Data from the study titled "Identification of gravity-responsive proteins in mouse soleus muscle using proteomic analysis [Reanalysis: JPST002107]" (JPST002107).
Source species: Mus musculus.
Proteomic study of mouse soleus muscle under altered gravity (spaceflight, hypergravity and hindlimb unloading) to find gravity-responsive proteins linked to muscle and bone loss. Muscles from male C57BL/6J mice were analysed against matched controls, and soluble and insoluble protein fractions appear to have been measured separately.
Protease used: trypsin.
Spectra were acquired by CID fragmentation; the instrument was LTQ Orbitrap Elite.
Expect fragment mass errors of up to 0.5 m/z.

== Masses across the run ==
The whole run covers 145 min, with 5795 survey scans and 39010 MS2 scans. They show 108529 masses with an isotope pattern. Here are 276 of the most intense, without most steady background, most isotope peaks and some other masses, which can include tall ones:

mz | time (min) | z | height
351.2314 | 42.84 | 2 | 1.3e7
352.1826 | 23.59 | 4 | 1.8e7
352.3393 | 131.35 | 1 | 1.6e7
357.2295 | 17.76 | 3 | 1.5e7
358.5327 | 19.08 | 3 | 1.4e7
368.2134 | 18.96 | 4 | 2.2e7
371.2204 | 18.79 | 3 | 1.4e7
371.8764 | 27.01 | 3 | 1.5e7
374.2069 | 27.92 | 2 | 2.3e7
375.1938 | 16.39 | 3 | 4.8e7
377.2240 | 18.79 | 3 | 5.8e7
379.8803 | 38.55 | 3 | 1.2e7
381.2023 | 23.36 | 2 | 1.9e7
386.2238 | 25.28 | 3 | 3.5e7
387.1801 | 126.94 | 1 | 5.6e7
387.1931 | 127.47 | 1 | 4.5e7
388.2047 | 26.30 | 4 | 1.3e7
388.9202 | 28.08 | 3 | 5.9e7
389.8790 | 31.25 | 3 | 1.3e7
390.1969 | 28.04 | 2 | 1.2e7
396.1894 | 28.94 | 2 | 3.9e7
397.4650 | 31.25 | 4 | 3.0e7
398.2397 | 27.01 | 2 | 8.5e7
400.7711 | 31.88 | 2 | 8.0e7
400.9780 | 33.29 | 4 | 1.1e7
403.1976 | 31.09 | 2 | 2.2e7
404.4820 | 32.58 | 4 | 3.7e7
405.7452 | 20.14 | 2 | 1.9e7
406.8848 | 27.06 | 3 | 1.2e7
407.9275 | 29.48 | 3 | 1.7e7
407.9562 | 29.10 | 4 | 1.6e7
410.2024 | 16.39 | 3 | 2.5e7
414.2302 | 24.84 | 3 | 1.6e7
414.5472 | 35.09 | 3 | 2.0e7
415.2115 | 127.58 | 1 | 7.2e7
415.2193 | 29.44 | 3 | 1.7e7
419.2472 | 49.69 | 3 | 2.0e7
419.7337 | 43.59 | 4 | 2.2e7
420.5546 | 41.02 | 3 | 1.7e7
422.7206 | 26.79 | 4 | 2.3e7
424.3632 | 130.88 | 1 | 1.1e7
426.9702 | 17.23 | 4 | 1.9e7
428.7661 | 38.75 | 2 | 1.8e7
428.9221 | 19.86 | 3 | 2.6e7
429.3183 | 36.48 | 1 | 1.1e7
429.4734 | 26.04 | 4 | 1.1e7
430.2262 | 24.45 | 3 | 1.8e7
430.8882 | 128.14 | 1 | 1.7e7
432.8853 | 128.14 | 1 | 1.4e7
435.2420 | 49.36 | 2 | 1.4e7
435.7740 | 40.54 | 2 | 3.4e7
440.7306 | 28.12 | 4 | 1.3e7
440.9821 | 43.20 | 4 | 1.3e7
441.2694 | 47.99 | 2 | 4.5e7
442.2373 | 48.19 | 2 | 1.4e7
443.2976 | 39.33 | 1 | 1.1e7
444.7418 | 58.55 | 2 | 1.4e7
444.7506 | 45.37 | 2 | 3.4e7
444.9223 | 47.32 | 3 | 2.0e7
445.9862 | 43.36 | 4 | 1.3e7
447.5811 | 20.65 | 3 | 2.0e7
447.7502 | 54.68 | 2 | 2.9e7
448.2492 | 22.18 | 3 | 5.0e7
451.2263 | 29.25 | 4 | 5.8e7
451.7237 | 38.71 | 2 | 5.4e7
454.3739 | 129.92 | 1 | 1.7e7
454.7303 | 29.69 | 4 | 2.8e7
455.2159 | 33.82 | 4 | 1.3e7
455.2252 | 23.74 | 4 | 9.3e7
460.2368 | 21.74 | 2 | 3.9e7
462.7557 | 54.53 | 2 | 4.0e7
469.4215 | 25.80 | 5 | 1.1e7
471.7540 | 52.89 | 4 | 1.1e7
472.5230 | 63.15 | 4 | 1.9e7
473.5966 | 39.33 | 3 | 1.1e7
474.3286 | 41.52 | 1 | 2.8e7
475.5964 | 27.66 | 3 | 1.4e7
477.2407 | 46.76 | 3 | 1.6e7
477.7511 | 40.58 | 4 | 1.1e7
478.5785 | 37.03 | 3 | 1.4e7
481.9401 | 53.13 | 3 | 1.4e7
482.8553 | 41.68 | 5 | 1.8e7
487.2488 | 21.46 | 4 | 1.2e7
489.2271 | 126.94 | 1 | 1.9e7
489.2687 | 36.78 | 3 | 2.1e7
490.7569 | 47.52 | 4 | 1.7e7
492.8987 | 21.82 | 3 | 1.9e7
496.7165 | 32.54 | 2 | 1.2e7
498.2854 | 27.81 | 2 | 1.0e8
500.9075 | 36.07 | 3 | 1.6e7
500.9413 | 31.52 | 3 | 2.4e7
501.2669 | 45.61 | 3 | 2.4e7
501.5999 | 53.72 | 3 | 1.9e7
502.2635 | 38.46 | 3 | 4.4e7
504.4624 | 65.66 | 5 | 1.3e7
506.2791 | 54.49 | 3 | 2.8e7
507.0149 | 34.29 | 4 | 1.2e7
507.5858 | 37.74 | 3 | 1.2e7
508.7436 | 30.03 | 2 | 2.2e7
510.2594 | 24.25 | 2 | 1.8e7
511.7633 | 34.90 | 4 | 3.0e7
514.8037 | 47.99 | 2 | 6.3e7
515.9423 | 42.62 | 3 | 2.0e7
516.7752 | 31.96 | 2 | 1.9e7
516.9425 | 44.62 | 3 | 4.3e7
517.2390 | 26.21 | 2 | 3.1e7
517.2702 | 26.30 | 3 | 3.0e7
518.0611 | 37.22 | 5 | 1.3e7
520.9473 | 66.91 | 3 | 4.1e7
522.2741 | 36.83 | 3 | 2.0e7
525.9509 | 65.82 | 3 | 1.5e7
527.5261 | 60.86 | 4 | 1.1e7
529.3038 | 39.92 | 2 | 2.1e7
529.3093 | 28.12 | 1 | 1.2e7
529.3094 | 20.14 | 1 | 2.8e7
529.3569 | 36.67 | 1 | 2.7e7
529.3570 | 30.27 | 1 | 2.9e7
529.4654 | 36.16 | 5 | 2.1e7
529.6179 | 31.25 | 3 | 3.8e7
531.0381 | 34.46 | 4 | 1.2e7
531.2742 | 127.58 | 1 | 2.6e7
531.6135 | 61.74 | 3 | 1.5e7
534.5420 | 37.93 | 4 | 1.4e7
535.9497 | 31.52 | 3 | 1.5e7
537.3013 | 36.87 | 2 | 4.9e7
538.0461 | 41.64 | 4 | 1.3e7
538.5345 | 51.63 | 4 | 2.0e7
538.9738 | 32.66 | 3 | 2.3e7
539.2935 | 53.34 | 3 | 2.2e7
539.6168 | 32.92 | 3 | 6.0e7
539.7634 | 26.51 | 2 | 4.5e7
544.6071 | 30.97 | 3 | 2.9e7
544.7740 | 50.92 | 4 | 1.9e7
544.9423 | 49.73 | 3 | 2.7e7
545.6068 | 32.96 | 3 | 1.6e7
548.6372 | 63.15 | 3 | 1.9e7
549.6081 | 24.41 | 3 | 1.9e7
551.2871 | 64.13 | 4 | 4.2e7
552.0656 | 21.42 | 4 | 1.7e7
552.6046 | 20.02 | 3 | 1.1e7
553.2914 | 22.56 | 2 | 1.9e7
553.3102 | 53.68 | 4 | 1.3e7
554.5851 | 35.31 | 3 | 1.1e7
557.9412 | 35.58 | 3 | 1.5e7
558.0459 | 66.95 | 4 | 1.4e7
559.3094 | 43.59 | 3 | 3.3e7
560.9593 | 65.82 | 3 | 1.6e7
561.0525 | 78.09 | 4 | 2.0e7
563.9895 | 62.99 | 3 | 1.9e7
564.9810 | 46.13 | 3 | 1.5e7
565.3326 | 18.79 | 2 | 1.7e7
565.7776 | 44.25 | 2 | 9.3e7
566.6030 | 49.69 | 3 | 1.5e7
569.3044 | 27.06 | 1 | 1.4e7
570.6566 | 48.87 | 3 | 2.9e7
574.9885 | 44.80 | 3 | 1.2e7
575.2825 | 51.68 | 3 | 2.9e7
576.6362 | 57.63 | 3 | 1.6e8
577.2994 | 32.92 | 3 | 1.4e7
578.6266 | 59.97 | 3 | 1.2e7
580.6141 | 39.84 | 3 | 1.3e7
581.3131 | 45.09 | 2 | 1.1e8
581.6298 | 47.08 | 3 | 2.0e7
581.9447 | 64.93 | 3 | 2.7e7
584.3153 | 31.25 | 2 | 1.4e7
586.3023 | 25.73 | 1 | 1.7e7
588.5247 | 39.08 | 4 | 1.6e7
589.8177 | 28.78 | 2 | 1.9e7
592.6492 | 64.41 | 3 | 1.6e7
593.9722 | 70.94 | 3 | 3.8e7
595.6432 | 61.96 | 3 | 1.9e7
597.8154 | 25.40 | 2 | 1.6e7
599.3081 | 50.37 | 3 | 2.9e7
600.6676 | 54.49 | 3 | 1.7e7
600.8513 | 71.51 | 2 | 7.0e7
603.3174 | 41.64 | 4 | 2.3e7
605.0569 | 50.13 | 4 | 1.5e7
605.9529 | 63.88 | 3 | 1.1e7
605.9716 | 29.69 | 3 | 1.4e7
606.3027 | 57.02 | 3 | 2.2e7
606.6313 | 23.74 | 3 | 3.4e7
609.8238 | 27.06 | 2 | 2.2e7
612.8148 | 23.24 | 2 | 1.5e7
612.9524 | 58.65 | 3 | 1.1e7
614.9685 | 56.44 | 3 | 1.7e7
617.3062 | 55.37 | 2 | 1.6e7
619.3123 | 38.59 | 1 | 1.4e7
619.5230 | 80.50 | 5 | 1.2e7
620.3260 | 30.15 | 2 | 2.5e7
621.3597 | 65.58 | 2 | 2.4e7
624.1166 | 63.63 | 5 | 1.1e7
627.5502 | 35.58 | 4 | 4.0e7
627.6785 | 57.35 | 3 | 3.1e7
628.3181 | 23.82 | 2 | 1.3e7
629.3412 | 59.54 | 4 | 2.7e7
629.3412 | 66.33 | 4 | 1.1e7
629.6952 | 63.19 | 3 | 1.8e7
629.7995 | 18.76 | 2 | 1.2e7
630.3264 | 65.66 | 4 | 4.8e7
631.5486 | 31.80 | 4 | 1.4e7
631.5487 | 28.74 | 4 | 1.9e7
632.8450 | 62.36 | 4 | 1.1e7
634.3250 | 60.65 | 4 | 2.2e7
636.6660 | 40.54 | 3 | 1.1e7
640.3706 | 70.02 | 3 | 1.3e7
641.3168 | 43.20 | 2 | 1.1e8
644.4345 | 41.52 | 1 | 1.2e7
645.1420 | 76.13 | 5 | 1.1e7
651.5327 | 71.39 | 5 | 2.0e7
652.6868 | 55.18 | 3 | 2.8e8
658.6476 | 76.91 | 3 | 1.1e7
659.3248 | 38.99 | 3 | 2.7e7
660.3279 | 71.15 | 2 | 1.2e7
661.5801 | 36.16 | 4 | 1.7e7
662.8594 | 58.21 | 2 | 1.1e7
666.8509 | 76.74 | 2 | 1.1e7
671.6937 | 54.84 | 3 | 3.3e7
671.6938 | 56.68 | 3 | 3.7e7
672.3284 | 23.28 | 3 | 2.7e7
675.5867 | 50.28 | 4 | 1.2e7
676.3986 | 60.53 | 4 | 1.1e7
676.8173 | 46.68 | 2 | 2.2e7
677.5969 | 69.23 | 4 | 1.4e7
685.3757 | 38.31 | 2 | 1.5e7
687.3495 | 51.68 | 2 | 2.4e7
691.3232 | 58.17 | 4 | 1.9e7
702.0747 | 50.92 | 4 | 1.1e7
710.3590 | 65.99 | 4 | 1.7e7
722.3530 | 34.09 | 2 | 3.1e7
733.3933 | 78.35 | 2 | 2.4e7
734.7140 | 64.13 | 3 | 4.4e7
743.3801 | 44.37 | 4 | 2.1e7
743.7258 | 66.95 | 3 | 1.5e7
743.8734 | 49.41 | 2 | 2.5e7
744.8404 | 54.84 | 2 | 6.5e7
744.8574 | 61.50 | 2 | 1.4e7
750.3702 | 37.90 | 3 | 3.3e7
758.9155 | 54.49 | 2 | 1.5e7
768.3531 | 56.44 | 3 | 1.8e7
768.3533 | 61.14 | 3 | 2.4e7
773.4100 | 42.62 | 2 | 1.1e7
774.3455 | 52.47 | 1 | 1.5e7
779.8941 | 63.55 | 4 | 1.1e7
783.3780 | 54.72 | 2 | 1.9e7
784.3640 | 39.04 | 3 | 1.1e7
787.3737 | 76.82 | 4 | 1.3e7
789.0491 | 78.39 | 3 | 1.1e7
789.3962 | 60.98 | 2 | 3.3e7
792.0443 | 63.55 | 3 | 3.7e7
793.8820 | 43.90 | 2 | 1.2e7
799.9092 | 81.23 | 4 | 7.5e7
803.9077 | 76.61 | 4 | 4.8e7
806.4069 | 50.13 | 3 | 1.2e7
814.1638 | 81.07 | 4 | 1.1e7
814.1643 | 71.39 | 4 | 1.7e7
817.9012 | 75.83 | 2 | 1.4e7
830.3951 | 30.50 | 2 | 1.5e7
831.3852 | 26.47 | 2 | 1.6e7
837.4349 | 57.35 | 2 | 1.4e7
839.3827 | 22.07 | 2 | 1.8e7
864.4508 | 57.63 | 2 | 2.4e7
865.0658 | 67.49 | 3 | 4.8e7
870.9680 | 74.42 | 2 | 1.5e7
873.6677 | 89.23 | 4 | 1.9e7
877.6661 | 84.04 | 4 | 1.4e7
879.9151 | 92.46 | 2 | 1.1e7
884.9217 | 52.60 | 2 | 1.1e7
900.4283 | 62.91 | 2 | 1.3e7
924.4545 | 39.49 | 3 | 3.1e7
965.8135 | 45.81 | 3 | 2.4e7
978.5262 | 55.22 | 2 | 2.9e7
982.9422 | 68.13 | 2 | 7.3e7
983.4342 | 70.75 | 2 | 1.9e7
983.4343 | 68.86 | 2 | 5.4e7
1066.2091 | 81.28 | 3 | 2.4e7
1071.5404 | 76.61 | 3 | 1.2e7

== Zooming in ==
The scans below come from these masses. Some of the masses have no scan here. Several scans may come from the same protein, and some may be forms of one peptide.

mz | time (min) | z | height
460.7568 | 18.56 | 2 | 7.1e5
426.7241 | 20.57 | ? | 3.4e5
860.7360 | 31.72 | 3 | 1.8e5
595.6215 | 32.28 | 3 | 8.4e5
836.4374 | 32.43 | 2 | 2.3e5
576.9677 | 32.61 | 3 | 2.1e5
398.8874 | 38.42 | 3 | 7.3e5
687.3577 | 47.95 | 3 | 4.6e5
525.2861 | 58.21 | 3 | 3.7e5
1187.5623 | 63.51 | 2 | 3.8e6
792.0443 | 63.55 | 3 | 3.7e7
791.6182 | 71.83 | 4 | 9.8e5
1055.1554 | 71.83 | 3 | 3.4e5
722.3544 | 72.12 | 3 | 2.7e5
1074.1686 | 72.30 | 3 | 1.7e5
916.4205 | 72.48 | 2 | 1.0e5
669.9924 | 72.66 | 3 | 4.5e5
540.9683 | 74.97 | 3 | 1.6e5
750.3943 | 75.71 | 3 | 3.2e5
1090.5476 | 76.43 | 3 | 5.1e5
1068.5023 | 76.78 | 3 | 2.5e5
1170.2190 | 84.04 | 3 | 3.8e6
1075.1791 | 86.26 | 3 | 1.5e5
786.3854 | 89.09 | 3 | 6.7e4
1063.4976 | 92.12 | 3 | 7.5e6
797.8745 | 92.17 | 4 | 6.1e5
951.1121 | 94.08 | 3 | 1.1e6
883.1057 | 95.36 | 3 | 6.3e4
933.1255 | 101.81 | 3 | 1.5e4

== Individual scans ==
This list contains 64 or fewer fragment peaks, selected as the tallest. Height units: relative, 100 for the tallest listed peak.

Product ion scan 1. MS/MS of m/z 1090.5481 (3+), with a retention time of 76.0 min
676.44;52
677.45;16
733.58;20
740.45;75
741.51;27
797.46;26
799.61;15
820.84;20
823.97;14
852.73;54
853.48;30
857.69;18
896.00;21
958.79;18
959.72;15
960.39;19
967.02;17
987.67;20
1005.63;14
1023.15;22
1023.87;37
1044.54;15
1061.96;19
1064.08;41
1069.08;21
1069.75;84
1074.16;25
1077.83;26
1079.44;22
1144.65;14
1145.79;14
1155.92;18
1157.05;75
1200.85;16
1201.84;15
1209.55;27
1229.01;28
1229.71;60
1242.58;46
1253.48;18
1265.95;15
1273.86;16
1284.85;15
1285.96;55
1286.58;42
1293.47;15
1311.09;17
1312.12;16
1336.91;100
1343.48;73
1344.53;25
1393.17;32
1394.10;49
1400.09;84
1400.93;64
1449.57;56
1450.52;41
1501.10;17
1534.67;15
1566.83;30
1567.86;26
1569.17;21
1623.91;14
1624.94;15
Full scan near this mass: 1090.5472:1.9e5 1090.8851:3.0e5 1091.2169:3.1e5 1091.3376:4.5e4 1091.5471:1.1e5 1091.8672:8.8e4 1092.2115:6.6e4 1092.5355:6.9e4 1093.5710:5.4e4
Peak labels: no ion series assigned
Best candidate: no reliable match

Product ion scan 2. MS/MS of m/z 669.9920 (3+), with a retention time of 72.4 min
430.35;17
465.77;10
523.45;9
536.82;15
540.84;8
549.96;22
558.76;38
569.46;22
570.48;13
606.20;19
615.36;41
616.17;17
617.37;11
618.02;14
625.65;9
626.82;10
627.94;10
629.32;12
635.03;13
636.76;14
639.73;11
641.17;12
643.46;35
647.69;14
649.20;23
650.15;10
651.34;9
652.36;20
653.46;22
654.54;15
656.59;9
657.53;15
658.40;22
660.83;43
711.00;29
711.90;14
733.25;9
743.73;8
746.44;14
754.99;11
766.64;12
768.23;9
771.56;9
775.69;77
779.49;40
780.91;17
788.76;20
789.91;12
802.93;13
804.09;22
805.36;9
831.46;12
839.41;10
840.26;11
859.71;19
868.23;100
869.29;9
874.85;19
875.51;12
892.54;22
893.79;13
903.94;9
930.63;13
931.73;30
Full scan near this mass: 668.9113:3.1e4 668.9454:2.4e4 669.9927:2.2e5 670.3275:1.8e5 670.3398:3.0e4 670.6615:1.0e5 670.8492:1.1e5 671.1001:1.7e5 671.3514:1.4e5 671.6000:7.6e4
Peak labels: 779.49 = y7+; 892.54 = y8+ +L; 465.77 = b9++; 558.76 = b11++ +GE; 746.44 = b14++ +LDF; 931.73 = b18++; 615.36 = b6+ or b12++
Best candidate: RSGEGQEDAGELDFSGLLK
P(correct): 99%

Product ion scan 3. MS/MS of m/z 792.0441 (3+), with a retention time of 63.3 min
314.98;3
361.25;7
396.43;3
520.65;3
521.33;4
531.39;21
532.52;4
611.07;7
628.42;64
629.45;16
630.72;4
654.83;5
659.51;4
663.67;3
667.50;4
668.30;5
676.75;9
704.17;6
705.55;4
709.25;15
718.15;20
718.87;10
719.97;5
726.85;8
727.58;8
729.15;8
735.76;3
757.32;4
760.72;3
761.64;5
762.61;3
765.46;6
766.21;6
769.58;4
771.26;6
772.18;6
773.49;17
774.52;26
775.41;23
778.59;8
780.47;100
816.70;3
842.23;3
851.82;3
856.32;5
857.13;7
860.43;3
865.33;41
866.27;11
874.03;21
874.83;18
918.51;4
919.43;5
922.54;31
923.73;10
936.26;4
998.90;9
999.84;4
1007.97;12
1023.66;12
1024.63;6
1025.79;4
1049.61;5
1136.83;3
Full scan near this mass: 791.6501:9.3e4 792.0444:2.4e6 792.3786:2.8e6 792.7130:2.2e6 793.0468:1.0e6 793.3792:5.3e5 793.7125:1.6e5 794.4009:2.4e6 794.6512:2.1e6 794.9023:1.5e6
Peak labels: 361.25 = y3+ +ADR; 531.39 = y5+ +GI; 628.42 = y6+ +P; 922.54 = y8+ +MY; 1023.66 = y9+ +T; 729.15 = y14++; 778.59 = y15++ +V; 705.55 = b6+; 918.51 = b8+ +NV; 1049.61 = b9+ +M; 676.75 = b13++; 874.03 = b16++ +TMY; 1007.97 = b19++ +PGI; 773.49 = y7-H2O+; 774.52 = y7-NH3+; 718.15 = b14-H2O++; 865.33 = b16-H2O++ or b16-NH3++; 998.90 = b19-H2O++ or b19-NH3++; 532.52 = y5+ isotope; 629.45 = y6+ isotope; 923.73 = y8+ isotope; 1024.63 = y9+ isotope
Best candidate: KDLYANNVMSGGTTMYPGIADR
P(correct): 99%

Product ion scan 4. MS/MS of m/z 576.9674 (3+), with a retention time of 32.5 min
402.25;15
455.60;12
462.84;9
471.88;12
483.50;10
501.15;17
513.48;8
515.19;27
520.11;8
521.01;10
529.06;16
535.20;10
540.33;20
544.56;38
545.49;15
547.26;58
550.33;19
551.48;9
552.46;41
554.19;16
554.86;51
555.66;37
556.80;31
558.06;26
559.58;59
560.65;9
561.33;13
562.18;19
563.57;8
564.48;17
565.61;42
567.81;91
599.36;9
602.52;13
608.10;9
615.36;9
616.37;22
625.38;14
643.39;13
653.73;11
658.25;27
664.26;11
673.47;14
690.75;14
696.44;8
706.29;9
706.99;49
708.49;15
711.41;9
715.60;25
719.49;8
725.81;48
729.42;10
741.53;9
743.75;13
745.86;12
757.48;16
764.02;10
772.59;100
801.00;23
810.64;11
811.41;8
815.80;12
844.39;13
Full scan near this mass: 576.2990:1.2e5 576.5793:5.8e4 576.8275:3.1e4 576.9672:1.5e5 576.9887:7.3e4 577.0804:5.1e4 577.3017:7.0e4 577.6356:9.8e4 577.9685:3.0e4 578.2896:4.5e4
Peak labels: 402.25 = y3+ +NIR; 515.19 = y4+ +I; 643.39 = y5+ +Q; 757.48 = y6+ +N; 772.59 = y13++; 616.37 = b5+; 729.42 = b6+ +I; 844.39 = b7+ +D
Best candidate: K(cam)DGEEIDKNQINIR
P(correct): 10%
Other possibilities: KDGE(cam)EIDKNQINIR (10%); KDGEE(cam)IDKNQINIR (10%)

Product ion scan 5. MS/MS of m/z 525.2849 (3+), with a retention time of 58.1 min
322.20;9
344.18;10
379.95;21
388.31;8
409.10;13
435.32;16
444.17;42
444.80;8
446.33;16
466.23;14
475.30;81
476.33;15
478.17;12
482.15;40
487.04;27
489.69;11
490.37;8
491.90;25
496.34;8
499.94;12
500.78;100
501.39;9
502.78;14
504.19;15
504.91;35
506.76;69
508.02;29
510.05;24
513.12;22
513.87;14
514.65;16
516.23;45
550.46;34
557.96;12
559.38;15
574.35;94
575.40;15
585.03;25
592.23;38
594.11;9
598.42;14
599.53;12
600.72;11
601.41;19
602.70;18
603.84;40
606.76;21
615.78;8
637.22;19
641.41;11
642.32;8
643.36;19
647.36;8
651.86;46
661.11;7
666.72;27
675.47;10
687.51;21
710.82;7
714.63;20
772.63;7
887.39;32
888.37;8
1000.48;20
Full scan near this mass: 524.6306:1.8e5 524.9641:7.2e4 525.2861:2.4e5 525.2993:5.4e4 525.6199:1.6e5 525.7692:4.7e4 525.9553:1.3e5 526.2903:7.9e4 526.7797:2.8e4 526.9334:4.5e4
Peak labels: 388.31 = y3+ +LQK; 475.30 = y4+ +S; 574.35 = y5+ +V; 687.51 = y6+ +L; 344.18 = y6++; 466.23 = y8++ +DE; 643.36 = b5+; 322.20 = b5++; 379.95 = b6++ +D; 887.39 = b7+ +E; 444.17 = b7++; 1000.48 = b8+ +L; 500.78 = b8++; 550.46 = b9++ +V; 714.63 = b12++ +SLQ; 435.32 = b7-H2O++; 491.90 = b8-H2O++; 496.34 = b4-H2O+ or y12+++; 476.33 = y4+ isotope; 575.40 = y5+ isotope; 888.37 = b7+ isotope
Best candidate: SK(cam)QLEDELVSLQK
P(correct): 30%
Other possibilities: SKQLE(cam)DELVSLQK (25%); (cam)-SKQLEDELVSLQK (15%)

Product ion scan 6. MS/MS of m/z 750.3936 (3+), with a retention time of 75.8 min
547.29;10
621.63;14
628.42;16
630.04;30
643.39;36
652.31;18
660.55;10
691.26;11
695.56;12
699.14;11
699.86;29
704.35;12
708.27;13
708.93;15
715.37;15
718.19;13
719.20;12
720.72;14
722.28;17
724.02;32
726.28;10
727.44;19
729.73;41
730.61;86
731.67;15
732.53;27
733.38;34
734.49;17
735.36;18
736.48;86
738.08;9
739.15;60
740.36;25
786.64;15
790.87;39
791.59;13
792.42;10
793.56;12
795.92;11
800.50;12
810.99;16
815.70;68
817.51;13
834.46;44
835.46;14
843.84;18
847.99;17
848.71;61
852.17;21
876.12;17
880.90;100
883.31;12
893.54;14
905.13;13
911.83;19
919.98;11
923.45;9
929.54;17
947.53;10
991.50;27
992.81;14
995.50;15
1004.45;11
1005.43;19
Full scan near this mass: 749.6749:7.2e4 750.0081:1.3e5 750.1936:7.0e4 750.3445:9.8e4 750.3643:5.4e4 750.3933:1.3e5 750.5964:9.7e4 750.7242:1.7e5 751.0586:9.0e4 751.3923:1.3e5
Peak labels: 547.29 = y5+; 660.55 = y6+ +L; 834.46 = y8+ +SS; 630.04 = y12++; 695.56 = y13++ +M; 991.50 = b9+; 852.17 = b16++; 947.53 = y9+ or y17++; 835.46 = y8+ isotope
Best candidate: LQGGKDFNMPLTISSLK(carb)DGGK
P(correct): 35%

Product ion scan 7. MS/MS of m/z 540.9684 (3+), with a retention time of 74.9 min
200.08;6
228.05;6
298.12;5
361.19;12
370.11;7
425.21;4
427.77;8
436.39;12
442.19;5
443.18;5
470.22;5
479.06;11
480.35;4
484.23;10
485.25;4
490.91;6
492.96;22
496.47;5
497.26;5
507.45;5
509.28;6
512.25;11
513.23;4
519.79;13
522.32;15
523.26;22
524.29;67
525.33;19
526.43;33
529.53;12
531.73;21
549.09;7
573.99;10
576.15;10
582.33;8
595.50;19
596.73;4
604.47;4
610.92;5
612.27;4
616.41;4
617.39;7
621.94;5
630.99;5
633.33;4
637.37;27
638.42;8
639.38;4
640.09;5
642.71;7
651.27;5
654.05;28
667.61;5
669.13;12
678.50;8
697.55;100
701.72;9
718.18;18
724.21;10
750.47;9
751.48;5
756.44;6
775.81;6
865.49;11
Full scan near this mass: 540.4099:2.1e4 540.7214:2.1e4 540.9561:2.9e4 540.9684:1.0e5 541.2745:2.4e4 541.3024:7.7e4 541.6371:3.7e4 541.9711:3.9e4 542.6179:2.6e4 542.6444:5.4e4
Peak labels: 361.19 = y2+ +WR; 524.29 = y3+ +Y; 637.37 = y4+ +L; 750.47 = y5+ +L; 865.49 = y6+ +D; 654.05 = y10++; 718.18 = y11++ +K; 479.06 = y11+++; 756.44 = b6+; 492.96 = b8++ +DL; 630.99 = b10++ +LY; 724.21 = b11++ +W; 436.39 = b7++ or y10+++; 525.33 = y3+ isotope; 638.42 = y4+ isotope; 751.48 = y5+ isotope
Best candidate: WKDKVVDLLYWR
P(correct): 99%

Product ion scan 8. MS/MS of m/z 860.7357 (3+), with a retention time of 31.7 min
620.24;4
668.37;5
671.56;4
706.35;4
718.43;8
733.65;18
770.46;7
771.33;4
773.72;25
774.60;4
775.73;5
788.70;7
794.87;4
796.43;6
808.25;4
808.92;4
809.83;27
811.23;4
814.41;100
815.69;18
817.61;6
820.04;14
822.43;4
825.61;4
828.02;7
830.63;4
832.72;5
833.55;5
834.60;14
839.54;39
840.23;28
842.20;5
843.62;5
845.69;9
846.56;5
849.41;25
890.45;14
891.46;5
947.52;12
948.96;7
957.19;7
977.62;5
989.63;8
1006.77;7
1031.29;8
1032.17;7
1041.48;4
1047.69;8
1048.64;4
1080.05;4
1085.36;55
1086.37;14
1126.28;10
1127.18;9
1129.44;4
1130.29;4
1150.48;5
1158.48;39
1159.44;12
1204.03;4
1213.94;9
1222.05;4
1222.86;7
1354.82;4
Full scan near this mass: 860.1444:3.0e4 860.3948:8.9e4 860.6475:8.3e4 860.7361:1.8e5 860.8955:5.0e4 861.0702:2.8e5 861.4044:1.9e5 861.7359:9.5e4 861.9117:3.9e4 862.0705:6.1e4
Peak labels: 718.43 = y6+; 890.45 = y8+ +GD; 989.63 = y9+ +V; 770.46 = y13++; 834.60 = y14++ +Q; 957.19 = y17++ +GMG; 1080.05 = y19++ +M(ox)V; 1158.48 = y21++ +GV; 668.37 = b6+; 1041.48 = b10+; 796.43 = b14++; 845.69 = b15++ +V; 839.54 = b8-NH3+; 891.46 = y8+ isotope
Best candidate: HQGVM(ox)VGMGQK(cam)DSYVGDEAQSKR
P(correct): 45%
Other possibilities: HQGVM(ox)VGMGQKD(cam)SYVGDEAQSKR (25%)

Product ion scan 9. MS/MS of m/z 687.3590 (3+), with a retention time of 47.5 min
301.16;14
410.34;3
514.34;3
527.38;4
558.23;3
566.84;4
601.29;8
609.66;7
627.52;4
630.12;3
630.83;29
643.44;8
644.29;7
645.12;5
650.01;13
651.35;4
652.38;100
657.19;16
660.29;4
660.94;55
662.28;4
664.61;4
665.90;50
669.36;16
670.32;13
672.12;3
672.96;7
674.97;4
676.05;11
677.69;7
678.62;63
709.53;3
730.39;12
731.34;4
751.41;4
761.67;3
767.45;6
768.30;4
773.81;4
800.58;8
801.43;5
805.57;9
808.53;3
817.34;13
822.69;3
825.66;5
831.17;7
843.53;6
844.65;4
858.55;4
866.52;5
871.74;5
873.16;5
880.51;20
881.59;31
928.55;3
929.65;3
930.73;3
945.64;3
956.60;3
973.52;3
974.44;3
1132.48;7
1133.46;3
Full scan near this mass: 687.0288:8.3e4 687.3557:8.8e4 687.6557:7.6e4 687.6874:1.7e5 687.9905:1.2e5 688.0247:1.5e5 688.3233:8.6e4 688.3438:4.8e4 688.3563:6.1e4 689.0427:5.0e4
Peak labels: 301.16 = y3+ +PGK; 514.34 = y5+ +NV; 643.44 = y6+ +E; 730.39 = y7+ +S; 843.53 = y8+ +I; 1132.48 = y10+ +C(cam)E; 566.84 = y10++; 767.45 = y13++ +C(cam)LK; 817.34 = y14++ +V; 881.59 = y15++ +E; 945.64 = y16++ +K; 650.01 = y17+++ +G; 527.38 = b5+; 800.58 = b7+ +C(cam)L; 928.55 = b8+ +K; 665.90 = b11++ +C(cam)EI; 709.53 = b12++ +S; 831.17 = b14++ +EN; 880.51 = b15++ +V; 678.62 = y12-H2O++; 410.34 = b4-H2O+; 669.36 = b6-H2O+; 630.83 = y11++ or y16+++; 731.34 = y7+ isotope; 801.43 = b7+ isotope; 1133.46 = y10+ isotope
Best candidate: LGKEVC(cam)LKC(cam)EISENVPGK
P(correct): 99%

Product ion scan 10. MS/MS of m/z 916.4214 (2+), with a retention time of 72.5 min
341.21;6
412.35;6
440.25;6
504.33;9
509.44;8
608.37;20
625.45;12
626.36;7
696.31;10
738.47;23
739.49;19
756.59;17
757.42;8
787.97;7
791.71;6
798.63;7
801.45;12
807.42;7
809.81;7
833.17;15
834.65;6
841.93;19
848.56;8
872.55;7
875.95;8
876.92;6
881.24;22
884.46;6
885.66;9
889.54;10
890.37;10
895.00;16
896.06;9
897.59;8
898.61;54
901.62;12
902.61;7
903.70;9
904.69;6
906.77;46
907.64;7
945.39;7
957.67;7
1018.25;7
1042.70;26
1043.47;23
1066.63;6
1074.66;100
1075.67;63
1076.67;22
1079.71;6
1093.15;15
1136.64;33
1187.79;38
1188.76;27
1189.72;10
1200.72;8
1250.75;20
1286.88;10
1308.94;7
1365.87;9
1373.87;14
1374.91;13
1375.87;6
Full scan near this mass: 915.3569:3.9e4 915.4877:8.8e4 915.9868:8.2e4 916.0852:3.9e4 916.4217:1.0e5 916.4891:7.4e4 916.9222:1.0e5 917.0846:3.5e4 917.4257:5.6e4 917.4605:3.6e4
Peak labels: 696.31 = y6+; 1074.66 = y9+ +H(cam)AL; 881.24 = y15++; 1136.64 = b10+; 1250.75 = b11+ +N; 1365.87 = b12+ +D; 625.45 = b6-H2O+; 1075.67 = y9+ isotope
Best candidate: AISEELDH(cam)ALNDM(ox)TSI
P(correct): 45%
Other possibilities: (cam)-AISEELDHALNDM(ox)TSI (5%)

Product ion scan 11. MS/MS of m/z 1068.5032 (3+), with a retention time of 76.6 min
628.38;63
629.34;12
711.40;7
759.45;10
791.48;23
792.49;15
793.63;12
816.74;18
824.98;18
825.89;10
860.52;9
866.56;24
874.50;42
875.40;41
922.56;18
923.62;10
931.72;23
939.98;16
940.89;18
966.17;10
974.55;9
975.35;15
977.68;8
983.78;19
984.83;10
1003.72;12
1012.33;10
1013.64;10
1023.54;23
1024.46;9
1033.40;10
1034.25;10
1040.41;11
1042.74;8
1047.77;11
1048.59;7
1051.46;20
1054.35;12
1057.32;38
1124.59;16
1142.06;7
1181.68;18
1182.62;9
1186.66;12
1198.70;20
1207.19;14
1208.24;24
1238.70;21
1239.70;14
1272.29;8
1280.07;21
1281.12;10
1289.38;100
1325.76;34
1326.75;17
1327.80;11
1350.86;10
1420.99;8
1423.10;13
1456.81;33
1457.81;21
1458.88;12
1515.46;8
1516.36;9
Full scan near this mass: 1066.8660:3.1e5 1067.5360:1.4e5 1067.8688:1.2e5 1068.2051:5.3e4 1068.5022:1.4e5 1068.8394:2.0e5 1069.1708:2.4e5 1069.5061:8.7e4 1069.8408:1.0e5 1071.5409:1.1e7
Peak labels: 628.38 = y6+; 791.48 = y7+ +Y; 922.56 = y8+ +M; 1023.54 = y9+ +T; 1124.59 = y10+ +T; 1181.68 = y11+ +G; 1238.70 = y12+ +G; 1325.76 = y13+ +S; 1456.81 = y14+ +M; 1350.86 = y24++; 1186.66 = b9+; 824.98 = b13++; 874.50 = b14++ +V; 939.98 = b15++ +M; 983.78 = b16++ +S; 1012.33 = b17++ +G; 1515.46 = b27++; 1057.32 = y20-H2O++; 974.55 = b16-H2O++; 1207.19 = b21++ or y22-H2O++; 629.34 = y6+ isotope; 792.49 = y7+ isotope; 923.62 = y8+ isotope; 1024.46 = y9+ isotope; 1182.62 = y11+ isotope; 1239.70 = y12+ isotope; 1326.75 = y13+ isotope
Best candidate: C(cam)DIDIRK(cam)DLYANNVMSGGTTMYPGIADR
P(correct): 40%
Other possibilities: (cam)-C(cam)DIDIRKDLYANNVMSGGTTMYPGIADR (10%); C(cam)DIDIRKD(cam)LYANNVMSGGTTMYPGIADR (10%)

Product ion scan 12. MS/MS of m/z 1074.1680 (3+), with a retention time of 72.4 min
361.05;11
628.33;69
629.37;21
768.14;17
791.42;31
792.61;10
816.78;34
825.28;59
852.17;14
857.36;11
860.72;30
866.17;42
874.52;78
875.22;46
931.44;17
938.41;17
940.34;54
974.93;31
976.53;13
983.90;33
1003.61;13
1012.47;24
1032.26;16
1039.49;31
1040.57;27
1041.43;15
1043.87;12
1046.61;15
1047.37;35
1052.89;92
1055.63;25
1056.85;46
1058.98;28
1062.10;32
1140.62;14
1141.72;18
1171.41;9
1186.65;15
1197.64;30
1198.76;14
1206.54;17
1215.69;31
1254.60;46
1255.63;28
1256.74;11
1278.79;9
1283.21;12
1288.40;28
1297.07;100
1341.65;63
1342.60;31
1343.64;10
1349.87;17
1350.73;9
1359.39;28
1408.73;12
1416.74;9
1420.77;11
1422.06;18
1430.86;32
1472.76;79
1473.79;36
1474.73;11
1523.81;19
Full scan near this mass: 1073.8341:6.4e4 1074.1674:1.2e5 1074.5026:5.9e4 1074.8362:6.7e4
Peak labels: 628.33 = y6+; 791.42 = y7+ +Y; 938.41 = y8+ +M(ox); 1039.49 = y9+ +T; 1140.62 = y10+ +T; 1197.64 = y11+ +G; 1254.60 = y12+ +G; 1341.65 = y13+ +S; 1472.76 = y14+ +M; 816.78 = y22+++; 1359.39 = y24++ +IR; 1416.74 = y25++ +D; 825.28 = b13++; 875.22 = b14++ +V; 940.34 = b15++ +M; 983.90 = b16++ +S; 1012.47 = b17++ +G; 1215.69 = b21++; 1297.07 = b22++ +Y; 1430.86 = b25++ +PGI; 1523.81 = b27++ +AD; 866.17 = b14-H2O++; 974.93 = b16-H2O++; 1003.61 = b17-H2O++; 1206.54 = b21-H2O++; 361.05 = y3+ or a3+; 931.44 = a7+ or b15-H2O++; 629.37 = y6+ isotope; 792.61 = y7+ isotope; 1198.76 = y11+ isotope; 1255.63 = y12+ isotope; 1342.60 = y13+ isotope; 1473.79 = y14+ isotope
Best candidate: C(cam)DIDIRK(cm)DLYANNVMSGGTTM(ox)YPGIADR
P(correct): 35%

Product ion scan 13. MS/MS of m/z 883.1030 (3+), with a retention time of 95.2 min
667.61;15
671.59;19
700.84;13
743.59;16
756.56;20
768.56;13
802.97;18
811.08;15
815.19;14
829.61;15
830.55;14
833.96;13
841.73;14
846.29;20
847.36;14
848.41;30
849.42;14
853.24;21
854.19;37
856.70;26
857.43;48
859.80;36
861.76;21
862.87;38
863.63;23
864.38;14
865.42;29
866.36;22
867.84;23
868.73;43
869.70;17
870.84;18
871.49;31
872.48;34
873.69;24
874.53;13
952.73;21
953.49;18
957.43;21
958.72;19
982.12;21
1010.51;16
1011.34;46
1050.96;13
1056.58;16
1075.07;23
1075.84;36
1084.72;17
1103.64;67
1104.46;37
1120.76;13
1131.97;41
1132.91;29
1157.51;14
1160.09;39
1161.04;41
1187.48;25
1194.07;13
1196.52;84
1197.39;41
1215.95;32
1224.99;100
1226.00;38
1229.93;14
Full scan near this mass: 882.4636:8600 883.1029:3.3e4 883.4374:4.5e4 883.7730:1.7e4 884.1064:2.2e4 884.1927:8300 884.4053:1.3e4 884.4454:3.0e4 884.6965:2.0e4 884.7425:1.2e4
Peak labels: 1056.58 = y8+; 1157.51 = y9+ +T; 1010.51 = y16++; 1103.64 = y17++ +W; 1160.09 = y18++ +L; 1224.99 = y19++ +E; 859.80 = y20+++ +K; 957.43 = b8+; 854.19 = b14++; 1084.72 = b17++ +K(cam)FE
Best candidate: AKELWDTLYQLETDK(cam)FEFGEK
P(correct): 55%
Other possibilities: AKELWDTLYQLETD(cam)KFEFGEK (20%); AKELWDTLYQLETDKFE(cam)FGEK (10%)

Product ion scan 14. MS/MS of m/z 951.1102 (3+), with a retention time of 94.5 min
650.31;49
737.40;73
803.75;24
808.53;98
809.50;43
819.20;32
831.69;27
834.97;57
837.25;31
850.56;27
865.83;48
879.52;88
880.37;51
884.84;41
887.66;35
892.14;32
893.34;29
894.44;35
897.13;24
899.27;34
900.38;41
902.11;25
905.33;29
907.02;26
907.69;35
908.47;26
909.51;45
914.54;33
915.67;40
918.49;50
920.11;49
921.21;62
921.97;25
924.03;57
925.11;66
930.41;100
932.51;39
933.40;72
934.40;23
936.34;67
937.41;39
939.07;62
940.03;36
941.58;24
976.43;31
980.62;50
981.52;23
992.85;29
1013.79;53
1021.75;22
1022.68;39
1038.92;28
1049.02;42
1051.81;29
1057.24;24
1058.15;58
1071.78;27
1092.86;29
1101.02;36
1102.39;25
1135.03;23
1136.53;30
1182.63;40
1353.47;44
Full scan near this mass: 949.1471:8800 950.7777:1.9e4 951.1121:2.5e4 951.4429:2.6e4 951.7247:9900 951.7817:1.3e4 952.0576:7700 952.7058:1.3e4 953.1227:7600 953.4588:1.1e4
Peak labels: 650.31 = y6+; 737.40 = y7+ +S; 808.53 = y8+ +A; 879.52 = y9+ +A; 980.62 = y10+ +T; 1051.81 = y11+ +A; 1182.63 = y12+ +M; 936.34 = b15++; 1022.68 = b17++ +TA; 1058.15 = b18++ +A; 1353.47 = b24++; 809.50 = y8+ isotope; 880.37 = y9+ isotope; 981.52 = y10+ isotope
Best candidate: EK(cm)LC(cam)YVALDFENEMATAASSSSLEK
P(correct): 25%

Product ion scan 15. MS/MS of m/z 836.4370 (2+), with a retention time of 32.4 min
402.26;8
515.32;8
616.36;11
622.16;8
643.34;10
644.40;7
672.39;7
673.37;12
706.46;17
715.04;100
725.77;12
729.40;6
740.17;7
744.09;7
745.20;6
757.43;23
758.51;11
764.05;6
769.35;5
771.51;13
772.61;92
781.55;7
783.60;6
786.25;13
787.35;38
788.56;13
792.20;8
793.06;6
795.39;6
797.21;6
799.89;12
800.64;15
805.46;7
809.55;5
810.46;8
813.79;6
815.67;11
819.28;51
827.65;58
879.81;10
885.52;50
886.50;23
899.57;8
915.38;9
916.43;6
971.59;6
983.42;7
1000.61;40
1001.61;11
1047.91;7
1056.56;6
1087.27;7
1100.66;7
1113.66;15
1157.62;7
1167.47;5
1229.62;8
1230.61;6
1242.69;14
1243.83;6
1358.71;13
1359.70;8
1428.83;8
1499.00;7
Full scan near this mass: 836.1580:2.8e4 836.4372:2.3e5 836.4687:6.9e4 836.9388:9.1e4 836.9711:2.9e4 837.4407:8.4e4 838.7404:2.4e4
Peak labels: 402.26 = y3+ +NIR; 515.32 = y4+ +I; 643.34 = y5+ +Q; 757.43 = y6+ +N; 885.52 = y7+ +K; 1000.61 = y8+ +D; 1113.66 = y9+ +I; 1242.69 = y10+ +E; 1428.83 = y12+ +GE; 715.04 = y12++; 772.61 = y13++ +D; 672.39 = b6+; 787.35 = b7+ +D; 915.38 = b8+ +K; 1157.62 = b10+ +NQ; 769.35 = b7-H2O+; 827.65 = precursor-H2O++; 758.51 = y6+ isotope; 886.50 = y7+ isotope; 916.43 = b8+ isotope; 1001.61 = y8+ isotope; 1243.83 = y10+ isotope
Best candidate: KDGEEIDKNQINIR
P(correct): 99%

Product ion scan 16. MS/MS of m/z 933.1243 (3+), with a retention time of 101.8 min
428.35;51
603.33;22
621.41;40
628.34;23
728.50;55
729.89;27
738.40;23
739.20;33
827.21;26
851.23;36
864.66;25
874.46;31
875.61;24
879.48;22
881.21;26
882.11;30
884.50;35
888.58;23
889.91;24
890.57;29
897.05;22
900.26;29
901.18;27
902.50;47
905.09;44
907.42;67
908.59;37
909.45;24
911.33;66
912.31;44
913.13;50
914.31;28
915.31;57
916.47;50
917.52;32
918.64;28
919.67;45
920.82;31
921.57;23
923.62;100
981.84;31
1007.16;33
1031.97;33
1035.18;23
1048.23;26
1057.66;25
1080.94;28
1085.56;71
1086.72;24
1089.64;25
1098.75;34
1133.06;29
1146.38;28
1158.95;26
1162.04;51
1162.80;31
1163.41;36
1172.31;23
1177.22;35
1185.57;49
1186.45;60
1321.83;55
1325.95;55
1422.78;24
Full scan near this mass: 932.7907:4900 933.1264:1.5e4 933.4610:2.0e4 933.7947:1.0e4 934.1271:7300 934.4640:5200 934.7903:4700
Peak labels: 428.35 = y4+; 728.50 = y7+ +NDA; 884.50 = y9+ +GV; 739.20 = y15++; 1098.75 = y21++; 1321.83 = b11+; 1422.78 = b12+ +T; 900.26 = b16++; 1185.57 = b22++; 729.89 = y15-H2O++; 1089.64 = y21-H2O++
Best candidate: IVEFLQSFDEITAM(ox)TGDGVNDAPALK
P(correct): 90%

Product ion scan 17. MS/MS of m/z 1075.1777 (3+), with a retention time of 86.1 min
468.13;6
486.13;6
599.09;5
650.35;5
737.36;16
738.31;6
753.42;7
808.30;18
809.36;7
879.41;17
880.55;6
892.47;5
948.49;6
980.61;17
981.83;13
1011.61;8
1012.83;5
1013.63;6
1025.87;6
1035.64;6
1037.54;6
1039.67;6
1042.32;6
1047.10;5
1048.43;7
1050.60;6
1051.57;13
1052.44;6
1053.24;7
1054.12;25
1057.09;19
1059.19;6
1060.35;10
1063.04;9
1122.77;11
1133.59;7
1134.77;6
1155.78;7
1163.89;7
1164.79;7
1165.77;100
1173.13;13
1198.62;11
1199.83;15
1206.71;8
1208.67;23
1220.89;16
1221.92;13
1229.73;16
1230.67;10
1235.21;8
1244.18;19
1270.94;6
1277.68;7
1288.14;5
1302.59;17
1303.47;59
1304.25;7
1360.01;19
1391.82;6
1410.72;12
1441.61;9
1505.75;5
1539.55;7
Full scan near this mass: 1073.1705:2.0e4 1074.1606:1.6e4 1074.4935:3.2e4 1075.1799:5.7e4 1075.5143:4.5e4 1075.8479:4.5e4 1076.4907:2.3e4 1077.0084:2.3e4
Peak labels: no ion series assigned
Best candidate: no reliable match

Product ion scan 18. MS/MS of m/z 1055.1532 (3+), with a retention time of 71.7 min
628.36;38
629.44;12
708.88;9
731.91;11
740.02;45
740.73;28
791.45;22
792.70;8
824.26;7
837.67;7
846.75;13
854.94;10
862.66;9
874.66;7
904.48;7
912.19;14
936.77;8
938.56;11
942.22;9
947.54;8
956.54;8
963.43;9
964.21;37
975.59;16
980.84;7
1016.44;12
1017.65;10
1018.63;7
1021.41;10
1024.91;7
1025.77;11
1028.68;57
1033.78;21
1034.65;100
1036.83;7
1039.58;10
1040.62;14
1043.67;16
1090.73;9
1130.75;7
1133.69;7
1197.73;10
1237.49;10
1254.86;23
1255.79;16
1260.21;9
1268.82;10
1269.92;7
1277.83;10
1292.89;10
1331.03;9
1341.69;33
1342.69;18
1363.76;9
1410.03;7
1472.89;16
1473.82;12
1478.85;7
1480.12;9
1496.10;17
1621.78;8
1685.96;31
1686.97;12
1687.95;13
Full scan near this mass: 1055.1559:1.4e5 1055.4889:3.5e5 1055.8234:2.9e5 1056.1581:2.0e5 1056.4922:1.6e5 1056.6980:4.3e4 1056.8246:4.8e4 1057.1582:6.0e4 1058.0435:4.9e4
Peak labels: 628.36 = y6+; 791.45 = y7+ +Y; 938.56 = y8+ +M(ox); 1039.58 = y9+ +T; 1197.73 = y11+ +GT; 1254.86 = y12+ +G; 1341.69 = y13+ +S; 1472.89 = y14+ +M; 1685.96 = y16+ +NV; 936.77 = y18++ +AN(deam); 1331.03 = y24++; 1016.44 = b8+; 1292.89 = b10+ +LY; 1363.76 = b11+ +A; 1478.85 = b12+ +N(deam); 740.02 = b12++; 846.75 = b14++ +NV; 912.19 = b15++ +M; 1268.82 = b22++; 837.67 = b14-H2O++; 629.44 = y6+ isotope; 1255.79 = y12+ isotope; 1342.69 = y13+ isotope; 1473.82 = y14+ isotope; 1686.97 = y16+ isotope
Best candidate: C(cam)DIDIRKDLYAN(deam)NVMSGGTTM(ox)YPGIADR
P(correct): 85%
Other possibilities: C(cam)DIDIRKDLYANN(deam)VMSGGTTM(ox)YPGIADR (10%)

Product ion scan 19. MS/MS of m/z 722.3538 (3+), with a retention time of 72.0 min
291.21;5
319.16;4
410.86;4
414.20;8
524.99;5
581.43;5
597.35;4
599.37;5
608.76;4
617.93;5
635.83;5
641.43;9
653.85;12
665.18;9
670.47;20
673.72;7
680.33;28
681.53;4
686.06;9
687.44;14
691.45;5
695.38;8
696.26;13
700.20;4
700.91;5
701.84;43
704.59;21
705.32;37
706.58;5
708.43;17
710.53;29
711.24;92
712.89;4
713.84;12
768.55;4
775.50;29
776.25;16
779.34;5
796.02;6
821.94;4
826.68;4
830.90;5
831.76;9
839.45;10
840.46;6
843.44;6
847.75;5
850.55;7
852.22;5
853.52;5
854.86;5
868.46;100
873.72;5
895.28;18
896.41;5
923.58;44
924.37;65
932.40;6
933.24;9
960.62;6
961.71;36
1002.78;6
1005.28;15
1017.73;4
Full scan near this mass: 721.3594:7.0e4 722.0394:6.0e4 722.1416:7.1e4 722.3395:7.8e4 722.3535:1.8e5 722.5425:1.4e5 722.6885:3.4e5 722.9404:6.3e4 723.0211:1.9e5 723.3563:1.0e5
Peak labels: 617.93 = y11++; 653.85 = y12++ +A; 711.24 = y13++ +D; 775.50 = y14++ +E; 839.45 = y15++ +Q; 701.84 = y13-H2O++; 414.20 = b4-NH3+
Best candidate: R(cit)SGEGQEDAGELDFSGLLKR
P(correct): 95%

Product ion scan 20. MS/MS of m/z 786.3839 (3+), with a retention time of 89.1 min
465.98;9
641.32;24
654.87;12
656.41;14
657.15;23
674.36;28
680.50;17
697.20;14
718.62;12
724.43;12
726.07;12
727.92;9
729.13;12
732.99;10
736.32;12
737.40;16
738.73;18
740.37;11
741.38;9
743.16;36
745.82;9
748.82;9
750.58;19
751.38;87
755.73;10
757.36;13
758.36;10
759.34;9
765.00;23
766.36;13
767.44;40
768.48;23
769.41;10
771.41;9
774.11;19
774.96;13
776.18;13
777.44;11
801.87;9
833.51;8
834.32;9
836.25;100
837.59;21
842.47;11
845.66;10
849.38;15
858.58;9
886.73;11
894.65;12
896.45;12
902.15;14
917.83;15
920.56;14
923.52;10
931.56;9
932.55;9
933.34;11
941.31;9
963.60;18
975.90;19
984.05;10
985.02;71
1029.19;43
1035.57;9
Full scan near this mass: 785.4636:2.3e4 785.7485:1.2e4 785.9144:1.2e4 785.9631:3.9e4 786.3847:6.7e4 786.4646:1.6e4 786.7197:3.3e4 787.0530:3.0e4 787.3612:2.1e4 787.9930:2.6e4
Peak labels: 674.36 = y6+; 837.59 = y7+ +Y; 777.44 = y13++; 923.52 = y15++ +EY; 1029.19 = y17++ +PN; 641.32 = b6+; 933.34 = b8+ +YE; 842.47 = b14++; 1035.57 = b18++
Best candidate: N(deam)ANPNEYEKIAFQYGITDLR
P(correct): 30%
Other possibilities: NAN(deam)PNEYEKIAFQYGITDLR (20%); NANPN(deam)EYEKIAFQYGITDLR (10%)

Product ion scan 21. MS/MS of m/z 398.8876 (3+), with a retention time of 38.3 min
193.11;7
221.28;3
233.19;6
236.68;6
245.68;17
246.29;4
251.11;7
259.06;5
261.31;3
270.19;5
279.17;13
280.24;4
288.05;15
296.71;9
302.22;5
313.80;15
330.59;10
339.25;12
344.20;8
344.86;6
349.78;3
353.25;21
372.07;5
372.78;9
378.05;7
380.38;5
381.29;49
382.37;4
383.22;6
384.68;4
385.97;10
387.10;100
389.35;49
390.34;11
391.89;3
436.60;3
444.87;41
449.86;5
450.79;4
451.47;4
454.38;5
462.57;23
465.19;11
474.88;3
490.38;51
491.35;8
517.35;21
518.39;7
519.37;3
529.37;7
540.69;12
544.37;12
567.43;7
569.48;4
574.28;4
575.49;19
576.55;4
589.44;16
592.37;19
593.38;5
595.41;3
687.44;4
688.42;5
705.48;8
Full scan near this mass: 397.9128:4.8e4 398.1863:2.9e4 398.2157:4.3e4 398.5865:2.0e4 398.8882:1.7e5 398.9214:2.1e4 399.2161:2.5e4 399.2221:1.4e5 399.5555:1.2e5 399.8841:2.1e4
Peak labels: 389.35 = y3+ +TLR; 490.38 = y4+ +T; 245.68 = y4++; 302.22 = y5++ +I; 592.37 = b4+; 296.71 = b4++; 705.48 = b5+ +I; 353.25 = b5++; 687.44 = b5-H2O+; 390.34 = y3+ isotope; 491.35 = y4+ isotope; 593.38 = b4+ isotope
Best candidate: (cam)-QKYDITTLR
P(correct): 45%
Other possibilities: QK(cam)YDITTLR (25%)

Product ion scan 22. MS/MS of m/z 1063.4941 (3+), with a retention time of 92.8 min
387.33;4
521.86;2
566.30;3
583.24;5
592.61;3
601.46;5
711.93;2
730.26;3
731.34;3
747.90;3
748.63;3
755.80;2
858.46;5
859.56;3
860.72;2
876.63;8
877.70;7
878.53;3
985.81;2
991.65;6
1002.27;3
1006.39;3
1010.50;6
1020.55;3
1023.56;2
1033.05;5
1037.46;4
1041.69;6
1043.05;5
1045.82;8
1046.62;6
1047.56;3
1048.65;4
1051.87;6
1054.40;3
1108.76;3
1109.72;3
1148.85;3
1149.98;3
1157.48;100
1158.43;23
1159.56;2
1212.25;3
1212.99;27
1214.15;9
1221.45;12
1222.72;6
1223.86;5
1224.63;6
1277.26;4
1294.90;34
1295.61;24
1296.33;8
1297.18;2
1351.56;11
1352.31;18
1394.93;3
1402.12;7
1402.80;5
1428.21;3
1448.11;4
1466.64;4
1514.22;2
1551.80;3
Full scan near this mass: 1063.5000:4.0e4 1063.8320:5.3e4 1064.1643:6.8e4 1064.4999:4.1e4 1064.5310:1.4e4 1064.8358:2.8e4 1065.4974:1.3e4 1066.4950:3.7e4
Peak labels: 592.61 = y5+; 1551.80 = y14+; 991.65 = y18++; 1108.76 = y20++ +SF; 1157.48 = y21++ +P; 1221.45 = y22++ +Q; 1294.90 = y23++ +F; 1351.56 = y24++ +L; 1402.12 = y25++ +T; 1466.64 = y26++ +E; 387.33 = b3+ +C(cam)PE; 601.46 = b5+ +TL; 748.63 = b6+ +F; 876.63 = b7+ +Q
Best candidate: C(cam)PETLFQPSFIGMESAGIHETTYNSIMK
P(correct): 90%

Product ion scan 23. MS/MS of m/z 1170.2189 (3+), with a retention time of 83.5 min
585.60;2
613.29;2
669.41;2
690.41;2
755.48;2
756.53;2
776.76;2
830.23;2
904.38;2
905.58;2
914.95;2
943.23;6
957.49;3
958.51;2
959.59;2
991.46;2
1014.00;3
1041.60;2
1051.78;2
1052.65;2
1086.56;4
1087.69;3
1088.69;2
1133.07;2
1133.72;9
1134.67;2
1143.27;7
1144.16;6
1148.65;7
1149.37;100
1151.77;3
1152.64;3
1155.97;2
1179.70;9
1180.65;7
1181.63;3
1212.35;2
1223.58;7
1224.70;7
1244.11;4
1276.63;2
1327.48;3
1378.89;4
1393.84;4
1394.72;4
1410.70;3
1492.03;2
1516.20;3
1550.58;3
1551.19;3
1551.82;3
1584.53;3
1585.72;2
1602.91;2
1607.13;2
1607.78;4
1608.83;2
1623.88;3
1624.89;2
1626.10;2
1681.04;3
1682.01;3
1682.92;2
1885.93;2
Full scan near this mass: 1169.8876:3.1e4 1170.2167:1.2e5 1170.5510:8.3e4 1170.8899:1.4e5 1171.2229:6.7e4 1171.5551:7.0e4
Peak labels: 755.48 = y6+; 957.49 = y8+ +TT; 1223.58 = y10+ +HE; 1393.84 = y12+ +GI; 943.23 = y17++; 690.41 = b5+; 1179.70 = b9+; 1623.88 = b13+; 1143.27 = b20++; 1133.72 = b20-H2O++; 1180.65 = b9+ isotope; 1224.70 = y10+ isotope; 1394.72 = y12+ isotope; 1624.89 = b13+ isotope
Best candidate: FRC(cam)PETLFQPSFIGM(ox)ESAGIHETTYNSIMK isolated at M+1
P(correct): 40%
Other possibilities: FRC(cam)PETLFQ(deam)PSFIGM(ox)ESAGIHETTYNSIMK (25%); FRC(cam)PETLFQPSFIGM(ox)ESAGIHETTYN(deam)SIMK (15%)

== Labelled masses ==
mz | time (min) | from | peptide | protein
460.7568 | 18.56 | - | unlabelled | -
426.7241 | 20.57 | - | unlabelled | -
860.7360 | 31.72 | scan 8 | HQGVM(ox)VGMGQK(cam)DSYVGDEAQSKR (only a guess) | Acta1 (or a close relative), if the peptide is right
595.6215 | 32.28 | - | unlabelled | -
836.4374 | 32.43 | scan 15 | KDGEEIDKNQINIR | Mybpc1
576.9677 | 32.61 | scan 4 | K(cam)DGEEIDKNQINIR (only a guess) | Mybpc1, if the peptide is right
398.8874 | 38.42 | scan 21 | (cam)-QKYDITTLR (only a guess) | Tnnt3, if the peptide is right
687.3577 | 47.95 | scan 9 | LGKEVC(cam)LKC(cam)EISENVPGK | Mybpc1
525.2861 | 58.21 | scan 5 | SK(cam)QLEDELVSLQK (only a guess) | Tpm1, if the peptide is right
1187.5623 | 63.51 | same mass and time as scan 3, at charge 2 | KDLYANNVMSGGTTMYPGIADR | Acta1
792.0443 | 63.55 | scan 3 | KDLYANNVMSGGTTMYPGIADR | Acta1
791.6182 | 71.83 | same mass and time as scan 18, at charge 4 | C(cam)DIDIRKDLYAN(deam)NVMSGGTTM(ox)YPGIADR (site uncertain) | Acta1
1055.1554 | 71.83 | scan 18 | C(cam)DIDIRKDLYAN(deam)NVMSGGTTM(ox)YPGIADR (site uncertain) | Acta1
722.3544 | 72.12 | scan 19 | R(cit)SGEGQEDAGELDFSGLLKR | Mybpc1
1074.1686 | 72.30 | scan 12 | C(cam)DIDIRK(cm)DLYANNVMSGGTTM(ox)YPGIADR (only a guess) | Acta1, if the peptide is right
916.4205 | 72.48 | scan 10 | AISEELDH(cam)ALNDM(ox)TSI (only a guess) | Tpm1, if the peptide is right
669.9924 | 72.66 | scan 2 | RSGEGQEDAGELDFSGLLK | Mybpc1
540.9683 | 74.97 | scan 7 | WKDKVVDLLYWR | a variant or close relative of Rtn4
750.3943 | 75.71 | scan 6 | LQGGKDFNMPLTISSLK(carb)DGGK (only a guess) | Pdlim5, if the peptide is right
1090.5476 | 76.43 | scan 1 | unlabelled | -
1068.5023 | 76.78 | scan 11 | C(cam)DIDIRK(cam)DLYANNVMSGGTTMYPGIADR (only a guess) | Acta1, if the peptide is right
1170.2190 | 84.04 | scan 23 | FRC(cam)PETLFQPSFIGM(ox)ESAGIHETTYNSIMK isolated at M+1 (modification uncertain) | Acta1 (or a close relative)
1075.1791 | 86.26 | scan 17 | unlabelled | -
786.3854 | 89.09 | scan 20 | N(deam)ANPNEYEKIAFQYGITDLR (only a guess) | Mybpc1, if the peptide is right
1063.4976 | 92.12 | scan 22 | C(cam)PETLFQPSFIGMESAGIHETTYNSIMK | Acta1 (or a close relative)
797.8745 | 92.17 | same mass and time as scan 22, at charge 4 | C(cam)PETLFQPSFIGMESAGIHETTYNSIMK | Acta1 (or a close relative)
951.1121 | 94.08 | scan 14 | EK(cm)LC(cam)YVALDFENEMATAASSSSLEK (only a guess) | Acta1 (or a close relative), if the peptide is right
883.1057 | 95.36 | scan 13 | AKELWDTLYQLETDK(cam)FEFGEK (uncertain) | Tnnt3, if the peptide is right
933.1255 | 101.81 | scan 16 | IVEFLQSFDEITAM(ox)TGDGVNDAPALK | Atp2a2

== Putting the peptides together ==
- Scans 2, 9, 15 and 19: 4 peptides of Myosin-binding protein C, slow-type (Mybpc1, A0A571BEN1). These scans cover residues 164-183, 433-450 and 844-857 of its 1139 residues. Scans 4 and 20 may belong here too.
- Scans 3, 18, 22 and 23: 4 peptides of Actin, alpha skeletal muscle (Acta1, P68134). These scans cover residues 257-314 of its 377 residues. 2 of the peptides could also come from a close relative. Scans 8, 11, 12 and 14 may belong here too.